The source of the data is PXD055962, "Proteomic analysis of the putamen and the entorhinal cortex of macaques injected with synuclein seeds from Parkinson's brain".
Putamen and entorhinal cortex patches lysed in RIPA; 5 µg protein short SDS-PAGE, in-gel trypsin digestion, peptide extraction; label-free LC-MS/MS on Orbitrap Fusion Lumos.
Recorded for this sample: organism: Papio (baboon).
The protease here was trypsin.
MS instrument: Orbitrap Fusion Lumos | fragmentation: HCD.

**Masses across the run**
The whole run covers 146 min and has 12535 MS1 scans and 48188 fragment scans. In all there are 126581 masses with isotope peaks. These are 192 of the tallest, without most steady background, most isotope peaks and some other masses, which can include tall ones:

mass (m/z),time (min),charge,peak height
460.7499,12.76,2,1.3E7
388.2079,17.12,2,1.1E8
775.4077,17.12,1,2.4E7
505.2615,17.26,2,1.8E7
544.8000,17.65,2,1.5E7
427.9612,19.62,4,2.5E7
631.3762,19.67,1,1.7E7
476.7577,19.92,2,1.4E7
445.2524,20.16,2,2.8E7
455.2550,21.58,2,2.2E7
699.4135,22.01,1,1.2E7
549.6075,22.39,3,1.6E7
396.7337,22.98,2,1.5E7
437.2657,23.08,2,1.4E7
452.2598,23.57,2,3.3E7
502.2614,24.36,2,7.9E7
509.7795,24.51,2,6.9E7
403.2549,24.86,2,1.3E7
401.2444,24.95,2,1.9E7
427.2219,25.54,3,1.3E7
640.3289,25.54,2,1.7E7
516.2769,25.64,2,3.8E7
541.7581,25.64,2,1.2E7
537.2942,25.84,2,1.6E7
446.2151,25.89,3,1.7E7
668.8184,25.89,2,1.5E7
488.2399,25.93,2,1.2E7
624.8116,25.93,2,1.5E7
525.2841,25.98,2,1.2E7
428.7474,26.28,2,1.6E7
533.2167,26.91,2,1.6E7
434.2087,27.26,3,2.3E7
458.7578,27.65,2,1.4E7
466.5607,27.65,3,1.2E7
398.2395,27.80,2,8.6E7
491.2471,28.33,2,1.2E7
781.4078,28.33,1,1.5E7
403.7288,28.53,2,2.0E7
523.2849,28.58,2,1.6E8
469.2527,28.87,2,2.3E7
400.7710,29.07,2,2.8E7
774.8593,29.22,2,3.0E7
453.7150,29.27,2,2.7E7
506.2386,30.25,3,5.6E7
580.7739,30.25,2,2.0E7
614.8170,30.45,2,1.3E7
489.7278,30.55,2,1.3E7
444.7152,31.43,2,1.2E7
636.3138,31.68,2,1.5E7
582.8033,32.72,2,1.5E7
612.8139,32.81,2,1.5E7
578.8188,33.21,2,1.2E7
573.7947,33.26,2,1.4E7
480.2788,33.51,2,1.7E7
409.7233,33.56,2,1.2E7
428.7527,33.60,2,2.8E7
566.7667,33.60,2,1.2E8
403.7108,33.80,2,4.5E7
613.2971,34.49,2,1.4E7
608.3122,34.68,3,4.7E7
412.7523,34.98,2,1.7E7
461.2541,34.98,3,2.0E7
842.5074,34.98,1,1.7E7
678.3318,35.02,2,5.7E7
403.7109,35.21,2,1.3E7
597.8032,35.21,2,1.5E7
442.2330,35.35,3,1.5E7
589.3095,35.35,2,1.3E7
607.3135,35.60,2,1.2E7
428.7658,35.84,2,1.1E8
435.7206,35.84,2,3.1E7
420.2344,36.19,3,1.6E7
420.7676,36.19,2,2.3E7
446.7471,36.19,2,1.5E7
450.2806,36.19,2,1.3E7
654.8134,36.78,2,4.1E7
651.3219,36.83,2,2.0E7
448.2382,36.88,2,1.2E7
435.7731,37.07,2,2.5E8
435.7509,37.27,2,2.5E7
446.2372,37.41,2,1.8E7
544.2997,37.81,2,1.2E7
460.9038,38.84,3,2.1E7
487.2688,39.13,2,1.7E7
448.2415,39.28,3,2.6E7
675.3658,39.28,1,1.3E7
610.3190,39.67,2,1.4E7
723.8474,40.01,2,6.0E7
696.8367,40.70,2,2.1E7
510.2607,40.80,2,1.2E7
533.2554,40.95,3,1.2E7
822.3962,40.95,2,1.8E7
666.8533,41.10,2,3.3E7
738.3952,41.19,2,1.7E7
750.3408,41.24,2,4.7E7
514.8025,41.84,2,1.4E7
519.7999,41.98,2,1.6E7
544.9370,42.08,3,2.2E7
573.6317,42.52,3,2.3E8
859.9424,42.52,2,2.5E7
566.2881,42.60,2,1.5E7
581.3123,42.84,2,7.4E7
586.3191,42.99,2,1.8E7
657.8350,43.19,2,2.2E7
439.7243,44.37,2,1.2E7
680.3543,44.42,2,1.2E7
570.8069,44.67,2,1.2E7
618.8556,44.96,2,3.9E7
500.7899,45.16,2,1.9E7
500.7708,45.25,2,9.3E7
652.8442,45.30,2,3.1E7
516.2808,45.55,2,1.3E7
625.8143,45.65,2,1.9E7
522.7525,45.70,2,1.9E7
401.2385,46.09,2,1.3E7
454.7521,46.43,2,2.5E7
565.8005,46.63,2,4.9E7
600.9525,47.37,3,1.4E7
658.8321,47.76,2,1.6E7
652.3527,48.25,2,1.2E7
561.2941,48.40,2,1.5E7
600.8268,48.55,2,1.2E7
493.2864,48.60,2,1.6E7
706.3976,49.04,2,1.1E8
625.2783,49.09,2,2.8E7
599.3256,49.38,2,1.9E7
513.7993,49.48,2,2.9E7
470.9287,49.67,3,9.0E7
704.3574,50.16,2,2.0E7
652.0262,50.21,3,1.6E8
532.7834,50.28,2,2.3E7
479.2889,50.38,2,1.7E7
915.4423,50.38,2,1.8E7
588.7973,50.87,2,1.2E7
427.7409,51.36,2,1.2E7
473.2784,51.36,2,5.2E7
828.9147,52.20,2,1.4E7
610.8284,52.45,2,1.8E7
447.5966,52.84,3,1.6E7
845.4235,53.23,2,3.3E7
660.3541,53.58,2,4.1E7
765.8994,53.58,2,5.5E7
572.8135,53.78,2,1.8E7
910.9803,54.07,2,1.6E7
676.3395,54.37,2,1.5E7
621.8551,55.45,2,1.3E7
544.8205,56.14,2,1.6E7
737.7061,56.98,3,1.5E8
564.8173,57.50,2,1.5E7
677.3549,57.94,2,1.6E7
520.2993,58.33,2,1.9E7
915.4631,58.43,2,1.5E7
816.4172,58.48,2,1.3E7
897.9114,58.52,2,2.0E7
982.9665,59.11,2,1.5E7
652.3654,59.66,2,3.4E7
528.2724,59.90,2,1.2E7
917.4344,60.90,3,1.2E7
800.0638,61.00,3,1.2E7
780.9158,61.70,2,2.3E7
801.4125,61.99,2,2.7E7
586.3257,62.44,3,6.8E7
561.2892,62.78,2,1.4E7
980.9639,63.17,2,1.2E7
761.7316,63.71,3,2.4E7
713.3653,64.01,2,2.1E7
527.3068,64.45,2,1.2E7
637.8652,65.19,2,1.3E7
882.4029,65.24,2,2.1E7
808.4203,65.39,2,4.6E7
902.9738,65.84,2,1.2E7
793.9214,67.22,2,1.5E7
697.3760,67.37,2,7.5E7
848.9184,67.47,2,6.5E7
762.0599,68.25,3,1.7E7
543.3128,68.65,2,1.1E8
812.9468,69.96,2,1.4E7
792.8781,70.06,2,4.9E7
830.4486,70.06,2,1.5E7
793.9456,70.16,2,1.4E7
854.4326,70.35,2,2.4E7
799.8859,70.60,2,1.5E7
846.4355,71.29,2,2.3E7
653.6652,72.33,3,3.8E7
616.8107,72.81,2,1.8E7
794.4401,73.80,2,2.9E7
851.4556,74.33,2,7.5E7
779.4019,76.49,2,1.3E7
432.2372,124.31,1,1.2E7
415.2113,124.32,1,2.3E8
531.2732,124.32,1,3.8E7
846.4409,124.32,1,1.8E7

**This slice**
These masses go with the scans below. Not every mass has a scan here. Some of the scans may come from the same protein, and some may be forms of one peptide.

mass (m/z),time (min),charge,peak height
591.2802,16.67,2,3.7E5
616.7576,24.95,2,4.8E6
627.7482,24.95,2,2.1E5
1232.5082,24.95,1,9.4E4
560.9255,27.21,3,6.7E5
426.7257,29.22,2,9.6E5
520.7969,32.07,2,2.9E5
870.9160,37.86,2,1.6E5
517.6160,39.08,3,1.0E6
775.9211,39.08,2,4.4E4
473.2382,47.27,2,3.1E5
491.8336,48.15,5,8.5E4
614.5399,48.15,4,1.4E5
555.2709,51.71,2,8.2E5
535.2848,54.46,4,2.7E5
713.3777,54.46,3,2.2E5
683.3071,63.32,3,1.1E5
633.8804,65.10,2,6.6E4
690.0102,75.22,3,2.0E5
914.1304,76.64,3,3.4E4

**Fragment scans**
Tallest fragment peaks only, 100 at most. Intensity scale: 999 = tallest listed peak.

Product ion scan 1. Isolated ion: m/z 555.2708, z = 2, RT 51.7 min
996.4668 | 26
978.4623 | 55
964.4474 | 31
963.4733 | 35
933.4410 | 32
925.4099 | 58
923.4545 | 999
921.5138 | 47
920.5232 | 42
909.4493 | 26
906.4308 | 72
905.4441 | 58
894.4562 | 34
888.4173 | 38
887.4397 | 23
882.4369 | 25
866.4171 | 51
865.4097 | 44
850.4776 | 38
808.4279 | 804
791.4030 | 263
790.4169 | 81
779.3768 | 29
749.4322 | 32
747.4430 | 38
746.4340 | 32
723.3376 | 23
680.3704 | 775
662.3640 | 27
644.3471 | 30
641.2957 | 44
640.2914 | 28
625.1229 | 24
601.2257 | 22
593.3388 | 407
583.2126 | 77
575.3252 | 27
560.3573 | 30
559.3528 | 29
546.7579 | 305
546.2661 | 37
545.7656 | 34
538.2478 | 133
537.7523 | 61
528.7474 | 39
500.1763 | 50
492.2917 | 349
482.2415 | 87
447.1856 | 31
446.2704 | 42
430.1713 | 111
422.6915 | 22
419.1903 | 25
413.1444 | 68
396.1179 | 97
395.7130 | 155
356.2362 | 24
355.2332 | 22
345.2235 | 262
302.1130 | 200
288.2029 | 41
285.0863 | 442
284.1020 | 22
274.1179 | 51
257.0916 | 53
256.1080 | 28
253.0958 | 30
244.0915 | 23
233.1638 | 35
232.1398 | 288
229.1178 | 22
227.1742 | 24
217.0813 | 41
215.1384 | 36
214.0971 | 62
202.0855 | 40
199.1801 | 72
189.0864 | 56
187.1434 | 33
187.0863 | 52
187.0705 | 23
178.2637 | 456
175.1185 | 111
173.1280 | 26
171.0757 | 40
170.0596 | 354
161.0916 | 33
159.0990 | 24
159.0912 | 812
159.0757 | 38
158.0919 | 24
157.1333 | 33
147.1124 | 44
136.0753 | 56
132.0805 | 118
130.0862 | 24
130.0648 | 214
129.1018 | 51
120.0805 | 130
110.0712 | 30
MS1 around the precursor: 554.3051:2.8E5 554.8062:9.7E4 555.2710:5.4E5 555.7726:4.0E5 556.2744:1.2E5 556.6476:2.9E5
Possible peptides:
  WDQSTFLGR	0.50
  WDQSTFIGR	0.50
Protein: Sidoreflexin (SFXN3, A0A096P6B1, Papio anubis)
Fragment assignments (first sequence): immonium F = 120.0805, y1-NH3 = 158.0919, immonium W = 159.0912, internal ST-CO = 161.0916, internal ST-H2O = 171.0757, y1 = 175.1185, internal ST = 189.0864, y2 = 232.1398, internal DQ = 244.0915, a2 = 274.1179, b2-H2O = 284.1020, b2 = 302.1130, y3 = 345.2235, y7-H2O 2+ = 395.7130, b3-NH3 = 413.1444, b3 = 430.1713, y4 = 492.2917, b4-NH3 = 500.1763, p-H2O 2+ = 546.2661, p-NH3 2+ = 546.7579, y5-H2O = 575.3252, y5 = 593.3388, b5-NH3 = 601.2257, y6-H2O = 662.3640, y6 = 680.3704, y7-H2O = 790.4169, y7-NH3 = 791.4030, y7 = 808.4279, y8-H2O = 905.4441, y8-NH3 = 906.4308, y8 = 923.4545

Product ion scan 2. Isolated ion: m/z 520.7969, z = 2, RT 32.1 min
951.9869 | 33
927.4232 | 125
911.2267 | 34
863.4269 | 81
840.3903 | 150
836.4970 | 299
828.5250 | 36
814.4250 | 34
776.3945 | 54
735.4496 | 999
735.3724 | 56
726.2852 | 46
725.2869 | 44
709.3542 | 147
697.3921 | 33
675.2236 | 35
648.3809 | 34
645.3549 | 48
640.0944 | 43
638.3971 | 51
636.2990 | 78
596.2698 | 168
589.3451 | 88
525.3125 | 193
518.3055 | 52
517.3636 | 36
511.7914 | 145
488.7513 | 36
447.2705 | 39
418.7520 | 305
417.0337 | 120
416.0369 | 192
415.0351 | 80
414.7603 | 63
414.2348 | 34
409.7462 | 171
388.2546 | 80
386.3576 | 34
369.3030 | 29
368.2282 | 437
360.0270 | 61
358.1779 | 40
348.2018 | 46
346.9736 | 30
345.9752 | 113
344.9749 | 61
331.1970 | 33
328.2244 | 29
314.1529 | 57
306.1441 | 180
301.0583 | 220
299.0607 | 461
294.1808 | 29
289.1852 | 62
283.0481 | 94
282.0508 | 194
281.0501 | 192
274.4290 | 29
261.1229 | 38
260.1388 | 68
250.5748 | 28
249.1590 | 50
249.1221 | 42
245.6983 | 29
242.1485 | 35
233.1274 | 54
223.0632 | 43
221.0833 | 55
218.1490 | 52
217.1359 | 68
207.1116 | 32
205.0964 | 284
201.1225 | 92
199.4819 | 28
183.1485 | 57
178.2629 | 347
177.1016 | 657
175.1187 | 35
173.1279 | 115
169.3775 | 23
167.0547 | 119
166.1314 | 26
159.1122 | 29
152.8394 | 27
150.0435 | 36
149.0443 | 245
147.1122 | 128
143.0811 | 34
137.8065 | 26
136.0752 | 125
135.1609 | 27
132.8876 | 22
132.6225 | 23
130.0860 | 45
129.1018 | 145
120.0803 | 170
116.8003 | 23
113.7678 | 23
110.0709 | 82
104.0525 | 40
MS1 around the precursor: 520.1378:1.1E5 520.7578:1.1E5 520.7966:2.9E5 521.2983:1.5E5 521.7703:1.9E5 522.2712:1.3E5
Possible peptides:
  GFTPLHVAAK	0.99
Protein: Ankyrin 2 (ANK2, A0A2I3MZ30, Papio anubis)
Fragment assignments: immonium H = 110.0709, immonium F = 120.0803, y1-H2O = 129.1018, y1-NH3 = 130.0860, internal AA = 143.0811, y1 = 147.1122, a2 = 177.1016, y2-NH3 = 201.1225, b2 = 205.0964, y2 = 218.1490, internal VAA = 242.1485, internal FT = 249.1221, y3 = 289.1852, b3 = 306.1441, internal PLH = 348.2018, y7 2+ = 368.2282, y4 = 388.2546, y8-H2O 2+ = 409.7462, y8 2+ = 418.7520, internal PLHV = 447.2705, p-H2O 2+ = 511.7914, internal PLHVA = 518.3055, y5 = 525.3125, internal PLHVAA = 589.3451, y6 = 638.3971, y7 = 735.4496, y8 = 836.4970

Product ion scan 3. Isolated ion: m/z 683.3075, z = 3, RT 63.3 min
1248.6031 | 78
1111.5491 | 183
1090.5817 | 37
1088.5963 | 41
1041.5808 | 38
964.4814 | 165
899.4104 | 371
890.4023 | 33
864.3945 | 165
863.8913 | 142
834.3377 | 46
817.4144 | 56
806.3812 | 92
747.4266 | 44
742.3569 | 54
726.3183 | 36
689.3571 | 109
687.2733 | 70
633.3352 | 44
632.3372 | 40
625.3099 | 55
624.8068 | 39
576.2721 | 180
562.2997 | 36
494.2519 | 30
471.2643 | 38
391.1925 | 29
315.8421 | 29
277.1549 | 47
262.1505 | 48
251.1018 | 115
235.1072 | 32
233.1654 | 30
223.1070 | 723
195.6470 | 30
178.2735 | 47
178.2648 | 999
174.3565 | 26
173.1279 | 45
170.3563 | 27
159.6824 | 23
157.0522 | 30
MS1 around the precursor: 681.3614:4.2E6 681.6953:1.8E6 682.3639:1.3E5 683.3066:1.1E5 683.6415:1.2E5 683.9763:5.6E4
Possible peptides:
  SYADESFHFFQIGQESR	0.99
Protein: Ankyrin 2 (ANK2, A0A2I3MZ30, Papio anubis)
Fragment assignments: a2 = 223.1070, internal YA = 235.1072, b2 = 251.1018, y2 = 262.1505, y3 = 391.1925, y5 = 576.2721, y10 2+ = 624.8068, y10 2+ M+1 = 625.3099, y6 = 689.3571, y13 2+ = 806.3812, y7 = 817.4144, y14 2+ = 863.8913, y14 2+ M+1 = 864.3945, y15-H2O 2+ = 890.4023, y15 2+ = 899.4104, y8 = 964.4814, y9 = 1111.5491, y10 = 1248.6031

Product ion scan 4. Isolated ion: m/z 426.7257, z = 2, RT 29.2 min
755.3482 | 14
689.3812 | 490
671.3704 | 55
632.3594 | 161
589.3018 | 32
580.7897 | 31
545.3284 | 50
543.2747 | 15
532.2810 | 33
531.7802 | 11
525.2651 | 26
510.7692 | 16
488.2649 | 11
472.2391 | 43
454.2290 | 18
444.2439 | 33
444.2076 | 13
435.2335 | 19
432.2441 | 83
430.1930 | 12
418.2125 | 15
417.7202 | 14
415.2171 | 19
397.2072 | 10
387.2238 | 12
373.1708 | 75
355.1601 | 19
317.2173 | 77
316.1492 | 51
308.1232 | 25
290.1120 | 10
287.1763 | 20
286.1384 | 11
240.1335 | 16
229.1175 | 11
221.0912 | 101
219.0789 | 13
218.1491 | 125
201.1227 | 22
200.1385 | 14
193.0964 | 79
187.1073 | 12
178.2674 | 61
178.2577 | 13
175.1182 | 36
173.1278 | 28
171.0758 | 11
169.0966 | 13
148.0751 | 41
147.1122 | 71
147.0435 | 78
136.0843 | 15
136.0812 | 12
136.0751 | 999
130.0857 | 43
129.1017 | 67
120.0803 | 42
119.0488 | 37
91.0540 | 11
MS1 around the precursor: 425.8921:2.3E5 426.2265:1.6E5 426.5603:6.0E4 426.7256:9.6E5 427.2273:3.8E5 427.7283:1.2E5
Possible peptides:
  YGSLDVAK	0.99
Protein: Ankyrin 2 (ANK2, A0A2I3MZ30, Papio anubis)
Fragment assignments: y1-H2O = 129.1017, y1-NH3 = 130.0857, immonium Y = 136.0751, y1 = 147.1122, a2 = 193.0964, y2-H2O = 200.1385, y2-NH3 = 201.1227, y2 = 218.1491, b2 = 221.0912, internal LD = 229.1175, internal DVA = 286.1384, b3-H2O = 290.1120, b3 = 308.1232, internal SLD = 316.1492, y3 = 317.2173, internal GSLD = 373.1708, y4-NH3 = 415.2171, p-H2O 2+ = 417.7202, p-NH3 2+ = 418.2125, y4 = 432.2441, y5 = 545.3284, y6 = 632.3594, y7-H2O = 671.3704, y7 = 689.3812

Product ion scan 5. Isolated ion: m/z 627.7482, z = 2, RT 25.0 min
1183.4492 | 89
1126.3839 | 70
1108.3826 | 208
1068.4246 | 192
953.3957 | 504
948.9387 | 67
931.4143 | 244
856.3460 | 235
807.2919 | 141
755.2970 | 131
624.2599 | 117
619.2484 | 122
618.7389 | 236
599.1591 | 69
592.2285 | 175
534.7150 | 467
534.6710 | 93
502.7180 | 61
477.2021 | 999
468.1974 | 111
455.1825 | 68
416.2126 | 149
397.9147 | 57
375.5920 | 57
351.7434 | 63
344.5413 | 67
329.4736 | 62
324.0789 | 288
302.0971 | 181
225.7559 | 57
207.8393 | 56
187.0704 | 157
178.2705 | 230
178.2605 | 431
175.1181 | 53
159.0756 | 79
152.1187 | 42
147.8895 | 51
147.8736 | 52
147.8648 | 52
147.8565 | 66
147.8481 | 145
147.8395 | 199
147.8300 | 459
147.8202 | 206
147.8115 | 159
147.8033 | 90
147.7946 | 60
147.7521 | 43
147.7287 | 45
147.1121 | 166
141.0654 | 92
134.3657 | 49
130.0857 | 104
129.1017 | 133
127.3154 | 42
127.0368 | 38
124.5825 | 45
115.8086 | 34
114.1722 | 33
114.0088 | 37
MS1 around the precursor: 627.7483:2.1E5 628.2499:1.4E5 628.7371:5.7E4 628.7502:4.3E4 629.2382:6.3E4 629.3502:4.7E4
Possible peptides:
  ADDPTMGEGPDK, carrying a sodium ion in place of a proton (+21.982 Da) at an undetermined site	0.90
Protein: Syntaxin-binding protein 1 (STXBP1, A0A2I3MJQ0, Papio anubis)
Fragment assignments: y1-H2O = 129.1017, y1-NH3 = 130.0857, y1 = 147.1121, a2 = 159.0756, b2 = 187.0704, b3 = 302.0971, y4 = 416.2126, y9-H2O 2+ = 468.1974, y9 2+ = 477.2021, y10 2+ = 534.7150, y11 2+ = 592.2285, p-H2O 2+ = 618.7389, y6 = 624.2599, y7 = 755.2970, y8 = 856.3460, y9 = 953.3957, y10 = 1068.4246, b11 = 1108.3826, y11 = 1183.4492

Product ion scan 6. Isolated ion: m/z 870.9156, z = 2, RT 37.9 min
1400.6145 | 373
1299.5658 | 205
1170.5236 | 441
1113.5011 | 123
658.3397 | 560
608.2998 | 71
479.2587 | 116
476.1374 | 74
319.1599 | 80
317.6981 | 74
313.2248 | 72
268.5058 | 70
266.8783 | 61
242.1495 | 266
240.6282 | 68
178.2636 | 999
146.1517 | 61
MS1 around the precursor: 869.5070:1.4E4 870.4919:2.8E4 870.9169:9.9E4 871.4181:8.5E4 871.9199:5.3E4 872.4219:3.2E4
Possible peptides:
  GAIVTEGSETSTEGFQK	0.90
Protein: Ankyrin 2 (ANK2, A0A2I3MZ30, Papio anubis)
Fragment assignments: b3 = 242.1495, y4 = 479.2587, y5 = 608.2998, y10 = 1113.5011, y11 = 1170.5236, y12 = 1299.5658, y13 = 1400.6145

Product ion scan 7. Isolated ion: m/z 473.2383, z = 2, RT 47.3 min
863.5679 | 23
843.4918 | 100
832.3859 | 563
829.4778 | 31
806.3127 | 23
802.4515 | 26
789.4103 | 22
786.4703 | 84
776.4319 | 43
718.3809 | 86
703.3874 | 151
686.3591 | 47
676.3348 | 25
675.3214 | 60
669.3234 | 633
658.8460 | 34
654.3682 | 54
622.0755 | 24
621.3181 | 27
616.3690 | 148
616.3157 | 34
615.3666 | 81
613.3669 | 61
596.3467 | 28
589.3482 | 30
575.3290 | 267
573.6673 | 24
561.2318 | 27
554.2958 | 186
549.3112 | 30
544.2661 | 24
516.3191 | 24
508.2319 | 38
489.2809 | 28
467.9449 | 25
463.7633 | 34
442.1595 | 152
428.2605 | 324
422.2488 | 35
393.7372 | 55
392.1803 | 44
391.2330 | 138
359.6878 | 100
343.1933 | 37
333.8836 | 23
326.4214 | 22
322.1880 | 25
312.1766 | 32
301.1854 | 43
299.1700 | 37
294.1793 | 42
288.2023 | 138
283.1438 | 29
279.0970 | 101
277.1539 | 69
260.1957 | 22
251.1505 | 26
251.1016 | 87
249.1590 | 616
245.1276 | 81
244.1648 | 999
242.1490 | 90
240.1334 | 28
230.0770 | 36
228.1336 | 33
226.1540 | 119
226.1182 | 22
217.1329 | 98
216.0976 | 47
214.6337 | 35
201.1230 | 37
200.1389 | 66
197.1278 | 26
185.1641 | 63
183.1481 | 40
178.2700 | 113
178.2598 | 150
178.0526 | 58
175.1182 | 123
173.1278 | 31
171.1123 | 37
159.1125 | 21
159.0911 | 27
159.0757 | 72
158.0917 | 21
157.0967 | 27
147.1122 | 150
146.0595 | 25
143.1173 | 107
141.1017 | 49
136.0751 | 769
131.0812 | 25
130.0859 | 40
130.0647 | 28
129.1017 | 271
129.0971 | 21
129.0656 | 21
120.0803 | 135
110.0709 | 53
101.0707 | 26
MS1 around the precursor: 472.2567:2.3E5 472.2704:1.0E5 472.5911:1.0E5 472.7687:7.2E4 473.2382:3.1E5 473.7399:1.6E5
Possible peptides:
  LYDYFPK	0.99
Protein: Cytochrome c1, heme protein, mitochondrial (CYC1, A0A8I5NVF4, Papio anubis)
Fragment assignments: immonium F = 120.0803, y1-H2O = 129.1017, y1-NH3 = 130.0859, immonium Y = 136.0751, y1 = 147.1122, internal FP-CO = 217.1329, y2-H2O = 226.1540, y2 = 244.1648, internal FP = 245.1276, a2 = 249.1590, internal YD-CO = 251.1016, b2 = 277.1539, internal YD = 279.0970, y3 = 391.2330, b3 = 392.1803, internal YDY = 442.1595, y4 = 554.2958, y5 = 669.3234, y6 = 832.3859

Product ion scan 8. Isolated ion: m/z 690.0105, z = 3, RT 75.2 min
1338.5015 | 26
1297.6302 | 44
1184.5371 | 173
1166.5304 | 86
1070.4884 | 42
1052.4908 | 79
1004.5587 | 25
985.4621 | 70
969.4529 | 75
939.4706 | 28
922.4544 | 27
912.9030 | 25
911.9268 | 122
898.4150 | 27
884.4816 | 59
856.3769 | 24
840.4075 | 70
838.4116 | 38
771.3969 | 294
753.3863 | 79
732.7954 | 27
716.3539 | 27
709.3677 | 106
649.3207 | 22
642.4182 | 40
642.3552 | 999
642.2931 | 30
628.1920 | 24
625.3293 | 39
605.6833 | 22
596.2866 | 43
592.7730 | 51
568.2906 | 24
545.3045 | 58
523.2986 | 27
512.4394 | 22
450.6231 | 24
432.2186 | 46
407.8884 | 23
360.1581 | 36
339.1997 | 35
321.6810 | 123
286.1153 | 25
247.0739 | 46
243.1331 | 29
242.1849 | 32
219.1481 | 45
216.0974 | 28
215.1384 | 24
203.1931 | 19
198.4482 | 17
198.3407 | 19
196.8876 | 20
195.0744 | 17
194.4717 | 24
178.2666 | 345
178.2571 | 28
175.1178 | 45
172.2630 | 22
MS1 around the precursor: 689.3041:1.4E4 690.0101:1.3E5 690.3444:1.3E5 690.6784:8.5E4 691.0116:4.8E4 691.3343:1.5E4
Possible peptides:
  MDIVHLMETNIEPLQER	0.99
Protein: Ankyrin 2 (ANK2, A0A2I3MZ30, Papio anubis)
Fragment assignments: y1 = 175.1178, internal IE-CO = 215.1384, internal TN = 216.0974, internal IE = 243.1331, b2 = 247.0739, y5 2+ = 321.6810, internal PLQ = 339.1997, b3 = 360.1581, y3 = 432.2186, y4 = 545.3045, a5 = 568.2906, b10 2+ = 592.7730, b5 = 596.2866, y5-NH3 = 625.3293, y5 = 642.3552, b11 2+ = 649.3207, b6 = 709.3677, y6-H2O = 753.3863, y6 = 771.3969, b7 = 840.4075, y7 = 884.4816, b8 = 969.4529, b9-H2O = 1052.4908, b9 = 1070.4884, b10-H2O = 1166.5304, b10 = 1184.5371, b11 = 1297.6302

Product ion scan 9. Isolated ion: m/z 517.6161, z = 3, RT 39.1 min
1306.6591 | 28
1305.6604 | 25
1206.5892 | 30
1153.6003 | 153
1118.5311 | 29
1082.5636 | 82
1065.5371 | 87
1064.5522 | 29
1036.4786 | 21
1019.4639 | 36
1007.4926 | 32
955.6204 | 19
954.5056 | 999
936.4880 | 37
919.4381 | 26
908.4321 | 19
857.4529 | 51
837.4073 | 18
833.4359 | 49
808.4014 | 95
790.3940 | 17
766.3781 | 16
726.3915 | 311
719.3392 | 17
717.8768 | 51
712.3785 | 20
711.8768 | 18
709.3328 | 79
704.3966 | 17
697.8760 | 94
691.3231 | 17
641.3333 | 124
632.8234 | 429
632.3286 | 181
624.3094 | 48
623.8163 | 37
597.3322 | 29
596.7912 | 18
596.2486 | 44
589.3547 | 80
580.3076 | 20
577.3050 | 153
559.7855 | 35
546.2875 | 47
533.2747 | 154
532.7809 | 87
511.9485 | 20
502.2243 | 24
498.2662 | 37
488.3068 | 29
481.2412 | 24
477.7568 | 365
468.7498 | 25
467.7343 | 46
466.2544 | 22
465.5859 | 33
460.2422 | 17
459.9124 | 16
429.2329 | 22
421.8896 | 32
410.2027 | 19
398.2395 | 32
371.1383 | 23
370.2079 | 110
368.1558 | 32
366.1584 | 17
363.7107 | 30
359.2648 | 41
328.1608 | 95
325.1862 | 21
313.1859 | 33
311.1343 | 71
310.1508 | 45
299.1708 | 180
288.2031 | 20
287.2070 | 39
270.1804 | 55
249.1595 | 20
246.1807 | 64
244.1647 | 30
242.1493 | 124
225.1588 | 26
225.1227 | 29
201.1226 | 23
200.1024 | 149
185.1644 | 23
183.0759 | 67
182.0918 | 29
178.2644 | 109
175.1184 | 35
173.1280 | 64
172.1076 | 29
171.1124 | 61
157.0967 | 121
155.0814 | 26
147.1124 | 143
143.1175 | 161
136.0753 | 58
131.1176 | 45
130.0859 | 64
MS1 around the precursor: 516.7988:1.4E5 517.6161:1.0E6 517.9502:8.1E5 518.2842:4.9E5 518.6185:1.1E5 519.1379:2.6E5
Possible peptides:
  VGLQAQPMHTELVK	0.99
Protein: Ankyrin 2 (ANK2, A0A2I3MZ30, Papio anubis)
Fragment assignments: y1-NH3 = 130.0859, internal GL-CO = 143.1175, y1 = 147.1124, b2 = 157.0967, internal GL = 171.1124, internal QA-CO = 172.1076, internal QA = 200.1024, internal LQ = 242.1493, y2 = 246.1807, b3 = 270.1804, internal GLQ = 299.1708, internal LQA = 313.1859, internal QAQ = 328.1608, y3 = 359.2648, y6 2+ = 363.7107, internal PMH = 366.1584, internal HTE = 368.1558, internal GLQA = 370.2079, b4 = 398.2395, y7 2+ = 429.2329, y12 3+ = 465.5859, y8-H2O 2+ = 468.7498, y8 2+ = 477.7568, internal HTEL = 481.2412, y4 = 488.3068, y9-H2O 2+ = 532.7809, y9-NH3 2+ = 533.2747, y10 2+ = 577.3050, b6-NH3 = 580.3076, y5 = 589.3547, internal PMHTE = 596.2486, b11 2+ = 596.7912, b6 = 597.3322, y11-H2O 2+ = 632.3286, y11-NH3 2+ = 632.8234, y11 2+ = 641.3333, y12 2+ = 697.8760, internal PMHTEL = 709.3328, y13-NH3 2+ = 717.8768, y13 2+ = 726.3915, b8-NH3 = 808.4014, y7 = 857.4529, y8-H2O = 936.4880, y8 = 954.5056, y9-H2O = 1064.5522, y9-NH3 = 1065.5371, y9 = 1082.5636, y10 = 1153.6003, b12 = 1305.6604, b12 M+1 = 1306.6591

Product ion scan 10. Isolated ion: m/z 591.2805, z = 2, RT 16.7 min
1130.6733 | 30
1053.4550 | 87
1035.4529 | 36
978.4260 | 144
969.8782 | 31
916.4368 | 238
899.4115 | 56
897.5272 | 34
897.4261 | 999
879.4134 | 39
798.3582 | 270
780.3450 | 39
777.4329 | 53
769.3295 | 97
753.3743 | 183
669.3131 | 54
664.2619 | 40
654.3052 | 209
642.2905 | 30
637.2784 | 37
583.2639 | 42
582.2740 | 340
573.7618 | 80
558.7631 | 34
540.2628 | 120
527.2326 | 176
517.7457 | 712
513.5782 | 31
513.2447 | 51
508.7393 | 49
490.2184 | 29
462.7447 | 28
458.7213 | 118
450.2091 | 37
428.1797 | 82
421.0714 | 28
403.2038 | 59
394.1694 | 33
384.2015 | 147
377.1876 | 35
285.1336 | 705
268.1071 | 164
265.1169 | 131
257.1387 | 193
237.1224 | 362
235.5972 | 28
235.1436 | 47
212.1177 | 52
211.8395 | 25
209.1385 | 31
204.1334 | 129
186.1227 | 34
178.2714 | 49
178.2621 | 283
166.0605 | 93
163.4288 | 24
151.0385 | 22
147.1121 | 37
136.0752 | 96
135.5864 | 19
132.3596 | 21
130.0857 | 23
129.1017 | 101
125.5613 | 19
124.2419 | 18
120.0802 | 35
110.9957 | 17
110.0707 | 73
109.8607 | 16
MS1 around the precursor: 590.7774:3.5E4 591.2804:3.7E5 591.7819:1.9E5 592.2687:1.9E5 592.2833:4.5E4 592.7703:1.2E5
Possible peptides:
  FHVEEEGKGK with a sodium ion in place of a proton (+21.982 Da) (unlocalised)	0.90
Protein: Phosphoglycerate kinase (A0A2I3MH89, Papio anubis)
Fragment assignments: immonium H = 110.0707, immonium F = 120.0802, y1-H2O = 129.1017, y1-NH3 = 130.0857, y1 = 147.1121, y2-H2O = 186.1227, y2 = 204.1334, a2 = 257.1387, b2 = 285.1336, b3 = 384.2015, y9-H2O 2+ = 508.7393, b4 = 513.2447, y9 2+ = 517.7457, p-H2O 2+ = 582.2740, b5 = 664.2619, y6 = 669.3131, y7-H2O = 780.3450, y7 = 798.3582, y8-H2O = 879.4134, y8 = 897.4261, b8 = 978.4260, b9 = 1035.4529

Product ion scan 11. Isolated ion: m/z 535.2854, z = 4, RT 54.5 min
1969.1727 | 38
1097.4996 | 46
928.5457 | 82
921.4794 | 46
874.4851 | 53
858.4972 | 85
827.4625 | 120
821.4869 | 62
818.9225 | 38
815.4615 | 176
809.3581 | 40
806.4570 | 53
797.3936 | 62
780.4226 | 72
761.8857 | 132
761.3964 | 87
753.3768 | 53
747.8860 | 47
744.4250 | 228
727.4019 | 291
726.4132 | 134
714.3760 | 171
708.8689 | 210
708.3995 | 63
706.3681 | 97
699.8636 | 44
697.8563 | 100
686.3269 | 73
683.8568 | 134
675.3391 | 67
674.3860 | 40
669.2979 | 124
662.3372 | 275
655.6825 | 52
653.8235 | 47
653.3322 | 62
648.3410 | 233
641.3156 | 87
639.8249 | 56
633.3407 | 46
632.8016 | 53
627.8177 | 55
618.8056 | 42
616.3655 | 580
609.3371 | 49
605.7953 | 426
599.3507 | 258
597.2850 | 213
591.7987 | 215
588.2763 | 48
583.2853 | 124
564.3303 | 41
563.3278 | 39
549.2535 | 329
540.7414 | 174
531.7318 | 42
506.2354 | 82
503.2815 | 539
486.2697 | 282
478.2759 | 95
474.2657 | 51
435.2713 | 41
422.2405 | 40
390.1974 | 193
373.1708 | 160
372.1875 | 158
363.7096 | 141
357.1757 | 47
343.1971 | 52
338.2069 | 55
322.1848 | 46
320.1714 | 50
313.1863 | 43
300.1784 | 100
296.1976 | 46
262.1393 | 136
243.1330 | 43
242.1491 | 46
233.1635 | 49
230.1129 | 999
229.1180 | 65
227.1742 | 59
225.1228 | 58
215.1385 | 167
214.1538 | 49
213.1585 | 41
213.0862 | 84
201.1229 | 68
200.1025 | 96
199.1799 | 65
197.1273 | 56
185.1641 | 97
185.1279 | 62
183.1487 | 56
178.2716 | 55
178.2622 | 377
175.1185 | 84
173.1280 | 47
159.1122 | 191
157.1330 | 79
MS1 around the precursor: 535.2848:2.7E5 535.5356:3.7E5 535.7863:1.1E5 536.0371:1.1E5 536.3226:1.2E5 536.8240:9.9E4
Possible peptides:
  YRGEYKDNALLAQLIQDK	0.99
Protein: Syntaxin-binding protein 1 (STXBP1, A0A2I3MJQ0, Papio anubis)
Fragment assignments: internal AL-CO = 157.1330, internal AL = 185.1279, internal LL-CO = 199.1799, internal AQ = 200.1025, internal QL-CO = 214.1538, internal LL = 227.1742, internal QL = 242.1491, y2 = 262.1393, internal LAQ = 313.1863, b2 = 320.1714, internal IQD = 357.1757, y6-H2O 2+ = 363.7096, y3-H2O = 372.1875, y3-NH3 = 373.1708, y3 = 390.1974, y4 = 503.2815, b4 = 506.2354, b9-NH3 2+ = 540.7414, b9 2+ = 549.2535, b10-NH3 2+ = 597.2850, b10 2+ = 605.7953, y5 = 616.3655, b11-H2O 2+ = 653.3322, b11-NH3 2+ = 653.8235, b11 2+ = 662.3372, b5 = 669.2979, b12 2+ = 697.8563, y6-H2O = 726.4132, y6-NH3 = 727.4019, y6 = 744.4250, b13-NH3 2+ = 753.3768, b13 2+ = 761.8857, b6 = 797.3936, y7 = 815.4615, y8 = 928.5457, b9 = 1097.4996

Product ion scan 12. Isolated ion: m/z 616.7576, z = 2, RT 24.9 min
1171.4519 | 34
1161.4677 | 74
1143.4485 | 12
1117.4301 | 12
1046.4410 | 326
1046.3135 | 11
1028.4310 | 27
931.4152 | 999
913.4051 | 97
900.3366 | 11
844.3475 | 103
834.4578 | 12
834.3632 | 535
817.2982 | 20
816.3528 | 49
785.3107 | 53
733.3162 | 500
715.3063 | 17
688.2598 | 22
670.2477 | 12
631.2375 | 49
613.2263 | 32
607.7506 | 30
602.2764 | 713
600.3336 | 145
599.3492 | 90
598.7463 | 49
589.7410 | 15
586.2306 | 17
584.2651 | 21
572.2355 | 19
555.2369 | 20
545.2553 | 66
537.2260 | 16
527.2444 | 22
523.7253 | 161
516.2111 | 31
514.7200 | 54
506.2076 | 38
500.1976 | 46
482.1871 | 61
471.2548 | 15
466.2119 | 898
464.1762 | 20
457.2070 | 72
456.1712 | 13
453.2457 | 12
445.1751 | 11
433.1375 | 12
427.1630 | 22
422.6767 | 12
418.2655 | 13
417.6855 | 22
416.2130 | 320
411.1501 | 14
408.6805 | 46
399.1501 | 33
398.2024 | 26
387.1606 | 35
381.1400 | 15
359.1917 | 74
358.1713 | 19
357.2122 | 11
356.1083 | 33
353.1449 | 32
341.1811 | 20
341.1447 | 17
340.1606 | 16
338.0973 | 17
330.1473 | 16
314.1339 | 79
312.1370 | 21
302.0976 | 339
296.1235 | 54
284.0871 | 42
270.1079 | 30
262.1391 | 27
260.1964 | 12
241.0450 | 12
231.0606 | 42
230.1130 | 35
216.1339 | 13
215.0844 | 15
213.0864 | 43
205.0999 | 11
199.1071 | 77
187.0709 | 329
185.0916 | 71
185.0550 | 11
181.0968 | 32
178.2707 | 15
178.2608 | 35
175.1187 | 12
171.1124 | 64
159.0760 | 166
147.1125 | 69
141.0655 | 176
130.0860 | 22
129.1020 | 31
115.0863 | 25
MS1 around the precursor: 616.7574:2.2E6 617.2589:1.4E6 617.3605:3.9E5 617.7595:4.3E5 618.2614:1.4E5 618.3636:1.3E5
Against scan 5, the neutral mass is about 21.98 Da lighter. Recurring here: that scan's b2, b3, y1 and y4. Moved by the same mass, divided by the ion's charge: scan 5's y6 to 602.2764, y7 to 733.3162, y8 to 834.3632, y9 to 931.4152, y9 2+ to 466.2119.
Possible peptides:
  ADDPTMGEGPDK	0.99
Protein: Syntaxin-binding protein 1 (STXBP1, A0A2I3MJQ0, Papio anubis)
Fragment assignments: y1-H2O = 129.1020, y1-NH3 = 130.0860, y1 = 147.1125, a2 = 159.0760, internal PT-CO = 171.1124, internal PT-H2O = 181.0968, internal DP-CO = 185.0916, b2 = 187.0709, internal PT = 199.1071, internal DP = 213.0864, internal DD = 231.0606, y2 = 262.1391, internal GPD = 270.1079, b3-H2O = 284.0871, internal DPT-H2O = 296.1235, b3 = 302.0976, internal PTM-H2O = 312.1370, internal DPT = 314.1339, internal PTM = 330.1473, internal GEGP = 341.1447, y3-H2O = 341.1811, y3 = 359.1917, b4-H2O = 381.1400, y4-H2O = 398.2024, b4 = 399.1501, y8-H2O 2+ = 408.6805, y4 = 416.2130, y8 2+ = 417.6855, internal DPTM = 445.1751, y9-H2O 2+ = 457.2070, y9 2+ = 466.2119, b5-H2O = 482.1871, b5 = 500.1976, y10-H2O 2+ = 514.7200, internal PTMGE = 516.2111, y10 2+ = 523.7253, y5-H2O = 527.2444, y5 = 545.2553, y11-H2O 2+ = 572.2355, y6-H2O = 584.2651, y6 = 602.2764, p-H2O 2+ = 607.7506, b6-H2O = 613.2263, b6 = 631.2375, b7-H2O = 670.2477, b7 = 688.2598, y7-H2O = 715.3063, y7 = 733.3162, y8-H2O = 816.3528, b8 = 817.2982, y8 = 834.3632, y9-H2O = 913.4051, y9 = 931.4152, y10-H2O = 1028.4310, y10 = 1046.4410, y11 = 1161.4677

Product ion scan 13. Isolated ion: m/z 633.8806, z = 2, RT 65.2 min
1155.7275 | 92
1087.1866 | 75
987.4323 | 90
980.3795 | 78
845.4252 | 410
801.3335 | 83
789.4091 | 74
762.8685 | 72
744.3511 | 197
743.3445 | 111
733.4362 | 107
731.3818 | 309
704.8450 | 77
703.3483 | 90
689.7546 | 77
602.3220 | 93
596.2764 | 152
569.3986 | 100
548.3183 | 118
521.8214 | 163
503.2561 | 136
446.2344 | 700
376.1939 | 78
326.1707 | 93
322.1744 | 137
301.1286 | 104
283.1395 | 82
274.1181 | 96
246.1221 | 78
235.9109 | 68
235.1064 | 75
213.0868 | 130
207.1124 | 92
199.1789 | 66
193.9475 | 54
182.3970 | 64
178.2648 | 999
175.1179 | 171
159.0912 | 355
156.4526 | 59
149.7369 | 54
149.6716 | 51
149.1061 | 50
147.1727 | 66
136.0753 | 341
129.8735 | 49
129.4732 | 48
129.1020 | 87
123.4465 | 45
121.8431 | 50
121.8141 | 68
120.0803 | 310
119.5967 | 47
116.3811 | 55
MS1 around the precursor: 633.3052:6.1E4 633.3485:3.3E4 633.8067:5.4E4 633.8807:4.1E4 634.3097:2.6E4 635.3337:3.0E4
Possible peptides: no reliable match

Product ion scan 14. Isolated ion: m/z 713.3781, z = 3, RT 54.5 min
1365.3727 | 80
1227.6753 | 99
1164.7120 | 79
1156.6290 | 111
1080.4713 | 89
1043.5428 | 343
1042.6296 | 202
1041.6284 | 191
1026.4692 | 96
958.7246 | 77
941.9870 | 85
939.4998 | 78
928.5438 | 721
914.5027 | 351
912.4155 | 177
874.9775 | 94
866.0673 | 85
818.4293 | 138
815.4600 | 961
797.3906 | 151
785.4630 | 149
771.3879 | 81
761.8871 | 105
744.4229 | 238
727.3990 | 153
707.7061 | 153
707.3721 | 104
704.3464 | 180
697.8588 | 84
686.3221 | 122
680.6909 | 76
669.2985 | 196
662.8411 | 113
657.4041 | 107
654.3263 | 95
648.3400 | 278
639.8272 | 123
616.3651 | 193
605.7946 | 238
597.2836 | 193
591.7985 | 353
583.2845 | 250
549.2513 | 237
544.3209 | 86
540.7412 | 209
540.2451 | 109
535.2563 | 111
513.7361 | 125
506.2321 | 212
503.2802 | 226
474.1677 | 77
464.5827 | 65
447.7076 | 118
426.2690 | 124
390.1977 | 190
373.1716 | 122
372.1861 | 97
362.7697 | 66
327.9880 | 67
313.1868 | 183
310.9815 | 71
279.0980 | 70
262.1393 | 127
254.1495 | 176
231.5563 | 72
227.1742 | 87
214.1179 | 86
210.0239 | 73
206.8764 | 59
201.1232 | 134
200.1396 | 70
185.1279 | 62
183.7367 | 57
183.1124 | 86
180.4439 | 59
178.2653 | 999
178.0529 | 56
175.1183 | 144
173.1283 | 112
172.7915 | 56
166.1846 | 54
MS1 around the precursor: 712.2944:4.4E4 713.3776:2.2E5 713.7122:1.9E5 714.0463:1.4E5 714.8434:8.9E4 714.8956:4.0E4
The same neutral mass as scan 11, in a different charge state and at about the same time. Shared peaks include that scan's b13 2+, y2, y3, y4, y5, y6, y7 and y8.
Possible peptides:
  YRGEYKDNALLAQLIQDK	0.99
Protein: Syntaxin-binding protein 1 (STXBP1, A0A2I3MJQ0, Papio anubis)
Fragment assignments: internal AL = 185.1279, internal LL = 227.1742, y2 = 262.1393, internal LAQ = 313.1868, y3-H2O = 372.1861, y3-NH3 = 373.1716, y3 = 390.1977, internal LLAQ = 426.2690, b7-H2O 2+ = 447.7076, y4 = 503.2802, b4 = 506.2321, b8 2+ = 513.7361, b9-H2O 2+ = 540.2451, b9-NH3 2+ = 540.7412, b9 2+ = 549.2513, b10-NH3 2+ = 597.2836, b10 2+ = 605.7946, y5 = 616.3651, b5 = 669.2985, b12 2+ = 697.8588, p-H2O 3+ = 707.3721, p-NH3 3+ = 707.7061, y6-NH3 = 727.3990, y6 = 744.4229, b13 2+ = 761.8871, b6 = 797.3906, y7 = 815.4600, b14 2+ = 818.4293, b15 2+ = 874.9775, b7 = 912.4155, y8 = 928.5438, b8 = 1026.4692, y9 = 1041.6284, y9 M+1 = 1042.6296, b9-NH3 = 1080.4713

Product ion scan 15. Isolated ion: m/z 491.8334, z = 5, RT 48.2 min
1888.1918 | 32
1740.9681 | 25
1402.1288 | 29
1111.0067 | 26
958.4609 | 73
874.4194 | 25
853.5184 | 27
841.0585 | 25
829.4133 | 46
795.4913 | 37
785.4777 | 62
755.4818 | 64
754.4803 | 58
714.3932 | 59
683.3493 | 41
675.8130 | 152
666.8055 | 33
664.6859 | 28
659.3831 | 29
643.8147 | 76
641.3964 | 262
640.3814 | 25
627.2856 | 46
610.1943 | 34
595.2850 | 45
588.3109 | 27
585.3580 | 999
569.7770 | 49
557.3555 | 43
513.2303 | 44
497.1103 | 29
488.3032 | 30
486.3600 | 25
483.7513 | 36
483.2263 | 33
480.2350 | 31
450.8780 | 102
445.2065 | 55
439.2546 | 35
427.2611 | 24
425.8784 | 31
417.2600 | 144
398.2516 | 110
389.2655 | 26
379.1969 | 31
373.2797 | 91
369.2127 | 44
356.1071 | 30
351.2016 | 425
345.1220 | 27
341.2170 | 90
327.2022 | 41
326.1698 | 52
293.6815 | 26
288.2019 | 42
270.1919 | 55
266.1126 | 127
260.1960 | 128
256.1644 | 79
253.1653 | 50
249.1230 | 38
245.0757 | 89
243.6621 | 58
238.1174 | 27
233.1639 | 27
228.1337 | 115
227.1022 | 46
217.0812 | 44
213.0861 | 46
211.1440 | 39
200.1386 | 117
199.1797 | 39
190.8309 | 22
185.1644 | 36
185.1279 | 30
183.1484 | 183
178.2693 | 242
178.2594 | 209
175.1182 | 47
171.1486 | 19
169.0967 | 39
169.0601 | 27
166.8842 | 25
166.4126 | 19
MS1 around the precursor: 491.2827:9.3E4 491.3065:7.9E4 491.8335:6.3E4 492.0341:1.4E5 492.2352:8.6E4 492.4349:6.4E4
Possible peptides:
  LRFPAEDEFPDLSAHNNHM[Oxidation]AK	0.99
Protein: Creatine kinase B-type (CKB, A0A096NJY5, Papio anubis)
Fragment assignments: y2-H2O = 200.1386, b2-NH3 = 253.1653, b2 = 270.1919, internal PDL = 326.1698, a3 = 389.2655, b3 = 417.2600, internal FPAE = 445.2065, y12 3+ = 450.8780, y9 2+ = 513.2303, a5 = 557.3555, y10 2+ = 569.7770, b5 = 585.3580, y11-CH4SO 2+ = 595.2850, y11 2+ = 627.2856, y12-CH4SO 2+ = 643.8147, y12-H2O 2+ = 666.8055, y12 2+ = 675.8130, b6 = 714.3932, b7 = 829.4133, b8 = 958.4609

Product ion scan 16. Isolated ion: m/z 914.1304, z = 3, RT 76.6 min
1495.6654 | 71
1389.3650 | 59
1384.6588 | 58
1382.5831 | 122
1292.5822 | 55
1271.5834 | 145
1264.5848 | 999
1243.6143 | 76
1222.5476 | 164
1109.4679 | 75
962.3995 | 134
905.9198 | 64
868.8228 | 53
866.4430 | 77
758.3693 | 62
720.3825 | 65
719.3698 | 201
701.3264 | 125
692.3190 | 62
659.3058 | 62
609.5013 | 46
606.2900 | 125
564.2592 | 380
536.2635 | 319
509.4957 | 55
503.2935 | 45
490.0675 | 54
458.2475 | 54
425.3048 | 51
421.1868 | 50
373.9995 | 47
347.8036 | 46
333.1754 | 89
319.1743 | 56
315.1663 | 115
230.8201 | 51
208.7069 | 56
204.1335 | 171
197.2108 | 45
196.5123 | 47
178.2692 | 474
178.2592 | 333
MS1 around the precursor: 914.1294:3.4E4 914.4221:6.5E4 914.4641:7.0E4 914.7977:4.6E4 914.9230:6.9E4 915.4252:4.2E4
Possible peptides:
  [Gln->pyro-Glu]-QKEVNENFAIDLIAEQPVSEVQTR	0.90
Protein: NADH dehydrogenase [ubiquinone] iron-sulfur protein 6, mitochondrial (NDUFS6, A0A096N4A6, Papio anubis)
Fragment assignments: y8 2+ = 458.2475, y4 = 503.2935, y6 = 719.3698, y11 = 1243.6143, b11 = 1271.5834, b12 = 1384.6588

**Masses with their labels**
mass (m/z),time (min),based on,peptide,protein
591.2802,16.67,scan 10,FHVEEEGKGK + a sodium ion in place of a proton (+21.982 Da) (site open),Phosphoglycerate kinase (A0A2I3MH89)
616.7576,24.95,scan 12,ADDPTMGEGPDK,STXBP1
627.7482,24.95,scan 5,"ADDPTMGEGPDK plus a sodium ion in place of a proton (+21.982 Da), site not determined",STXBP1
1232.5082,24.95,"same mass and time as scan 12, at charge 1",ADDPTMGEGPDK,STXBP1
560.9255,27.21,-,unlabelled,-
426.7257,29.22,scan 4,YGSLDVAK,ANK2
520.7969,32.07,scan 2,GFTPLHVAAK,ANK2
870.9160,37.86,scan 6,GAIVTEGSETSTEGFQK,ANK2
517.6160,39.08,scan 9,VGLQAQPMHTELVK,ANK2
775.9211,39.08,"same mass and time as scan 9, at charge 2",VGLQAQPMHTELVK,ANK2
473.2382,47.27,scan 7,LYDYFPK,CYC1
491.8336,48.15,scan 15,LRFPAEDEFPDLSAHNNHM[Oxidation]AK,CKB
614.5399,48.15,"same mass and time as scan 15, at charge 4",LRFPAEDEFPDLSAHNNHM[Oxidation]AK,CKB
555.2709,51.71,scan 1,WDQSTFLGR (I or L uncertain),SFXN3
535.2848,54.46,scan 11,YRGEYKDNALLAQLIQDK,STXBP1
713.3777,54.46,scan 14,YRGEYKDNALLAQLIQDK,STXBP1
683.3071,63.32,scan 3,SYADESFHFFQIGQESR,ANK2
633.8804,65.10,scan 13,unlabelled,-
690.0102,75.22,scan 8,MDIVHLMETNIEPLQER,ANK2
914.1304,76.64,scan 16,[Gln->pyro-Glu]-QKEVNENFAIDLIAEQPVSEVQTR,NDUFS6

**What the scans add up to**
- Scans 2, 3, 4, 6, 8 and 9: 6 peptides of Ankyrin 2 (ANK2, A0A2I3MZ30, Papio anubis). These scans cover residues 578-595, 1221-1234, 2301-2317, 3131-3147 and 3651-3667 of its 4144 residues.
- Scans 5, 11, 12 and 14: 2 peptides of Syntaxin-binding protein 1 (STXBP1, A0A2I3MJQ0, Papio anubis). These scans cover residues 191-208 and 214-225 of its 594 residues.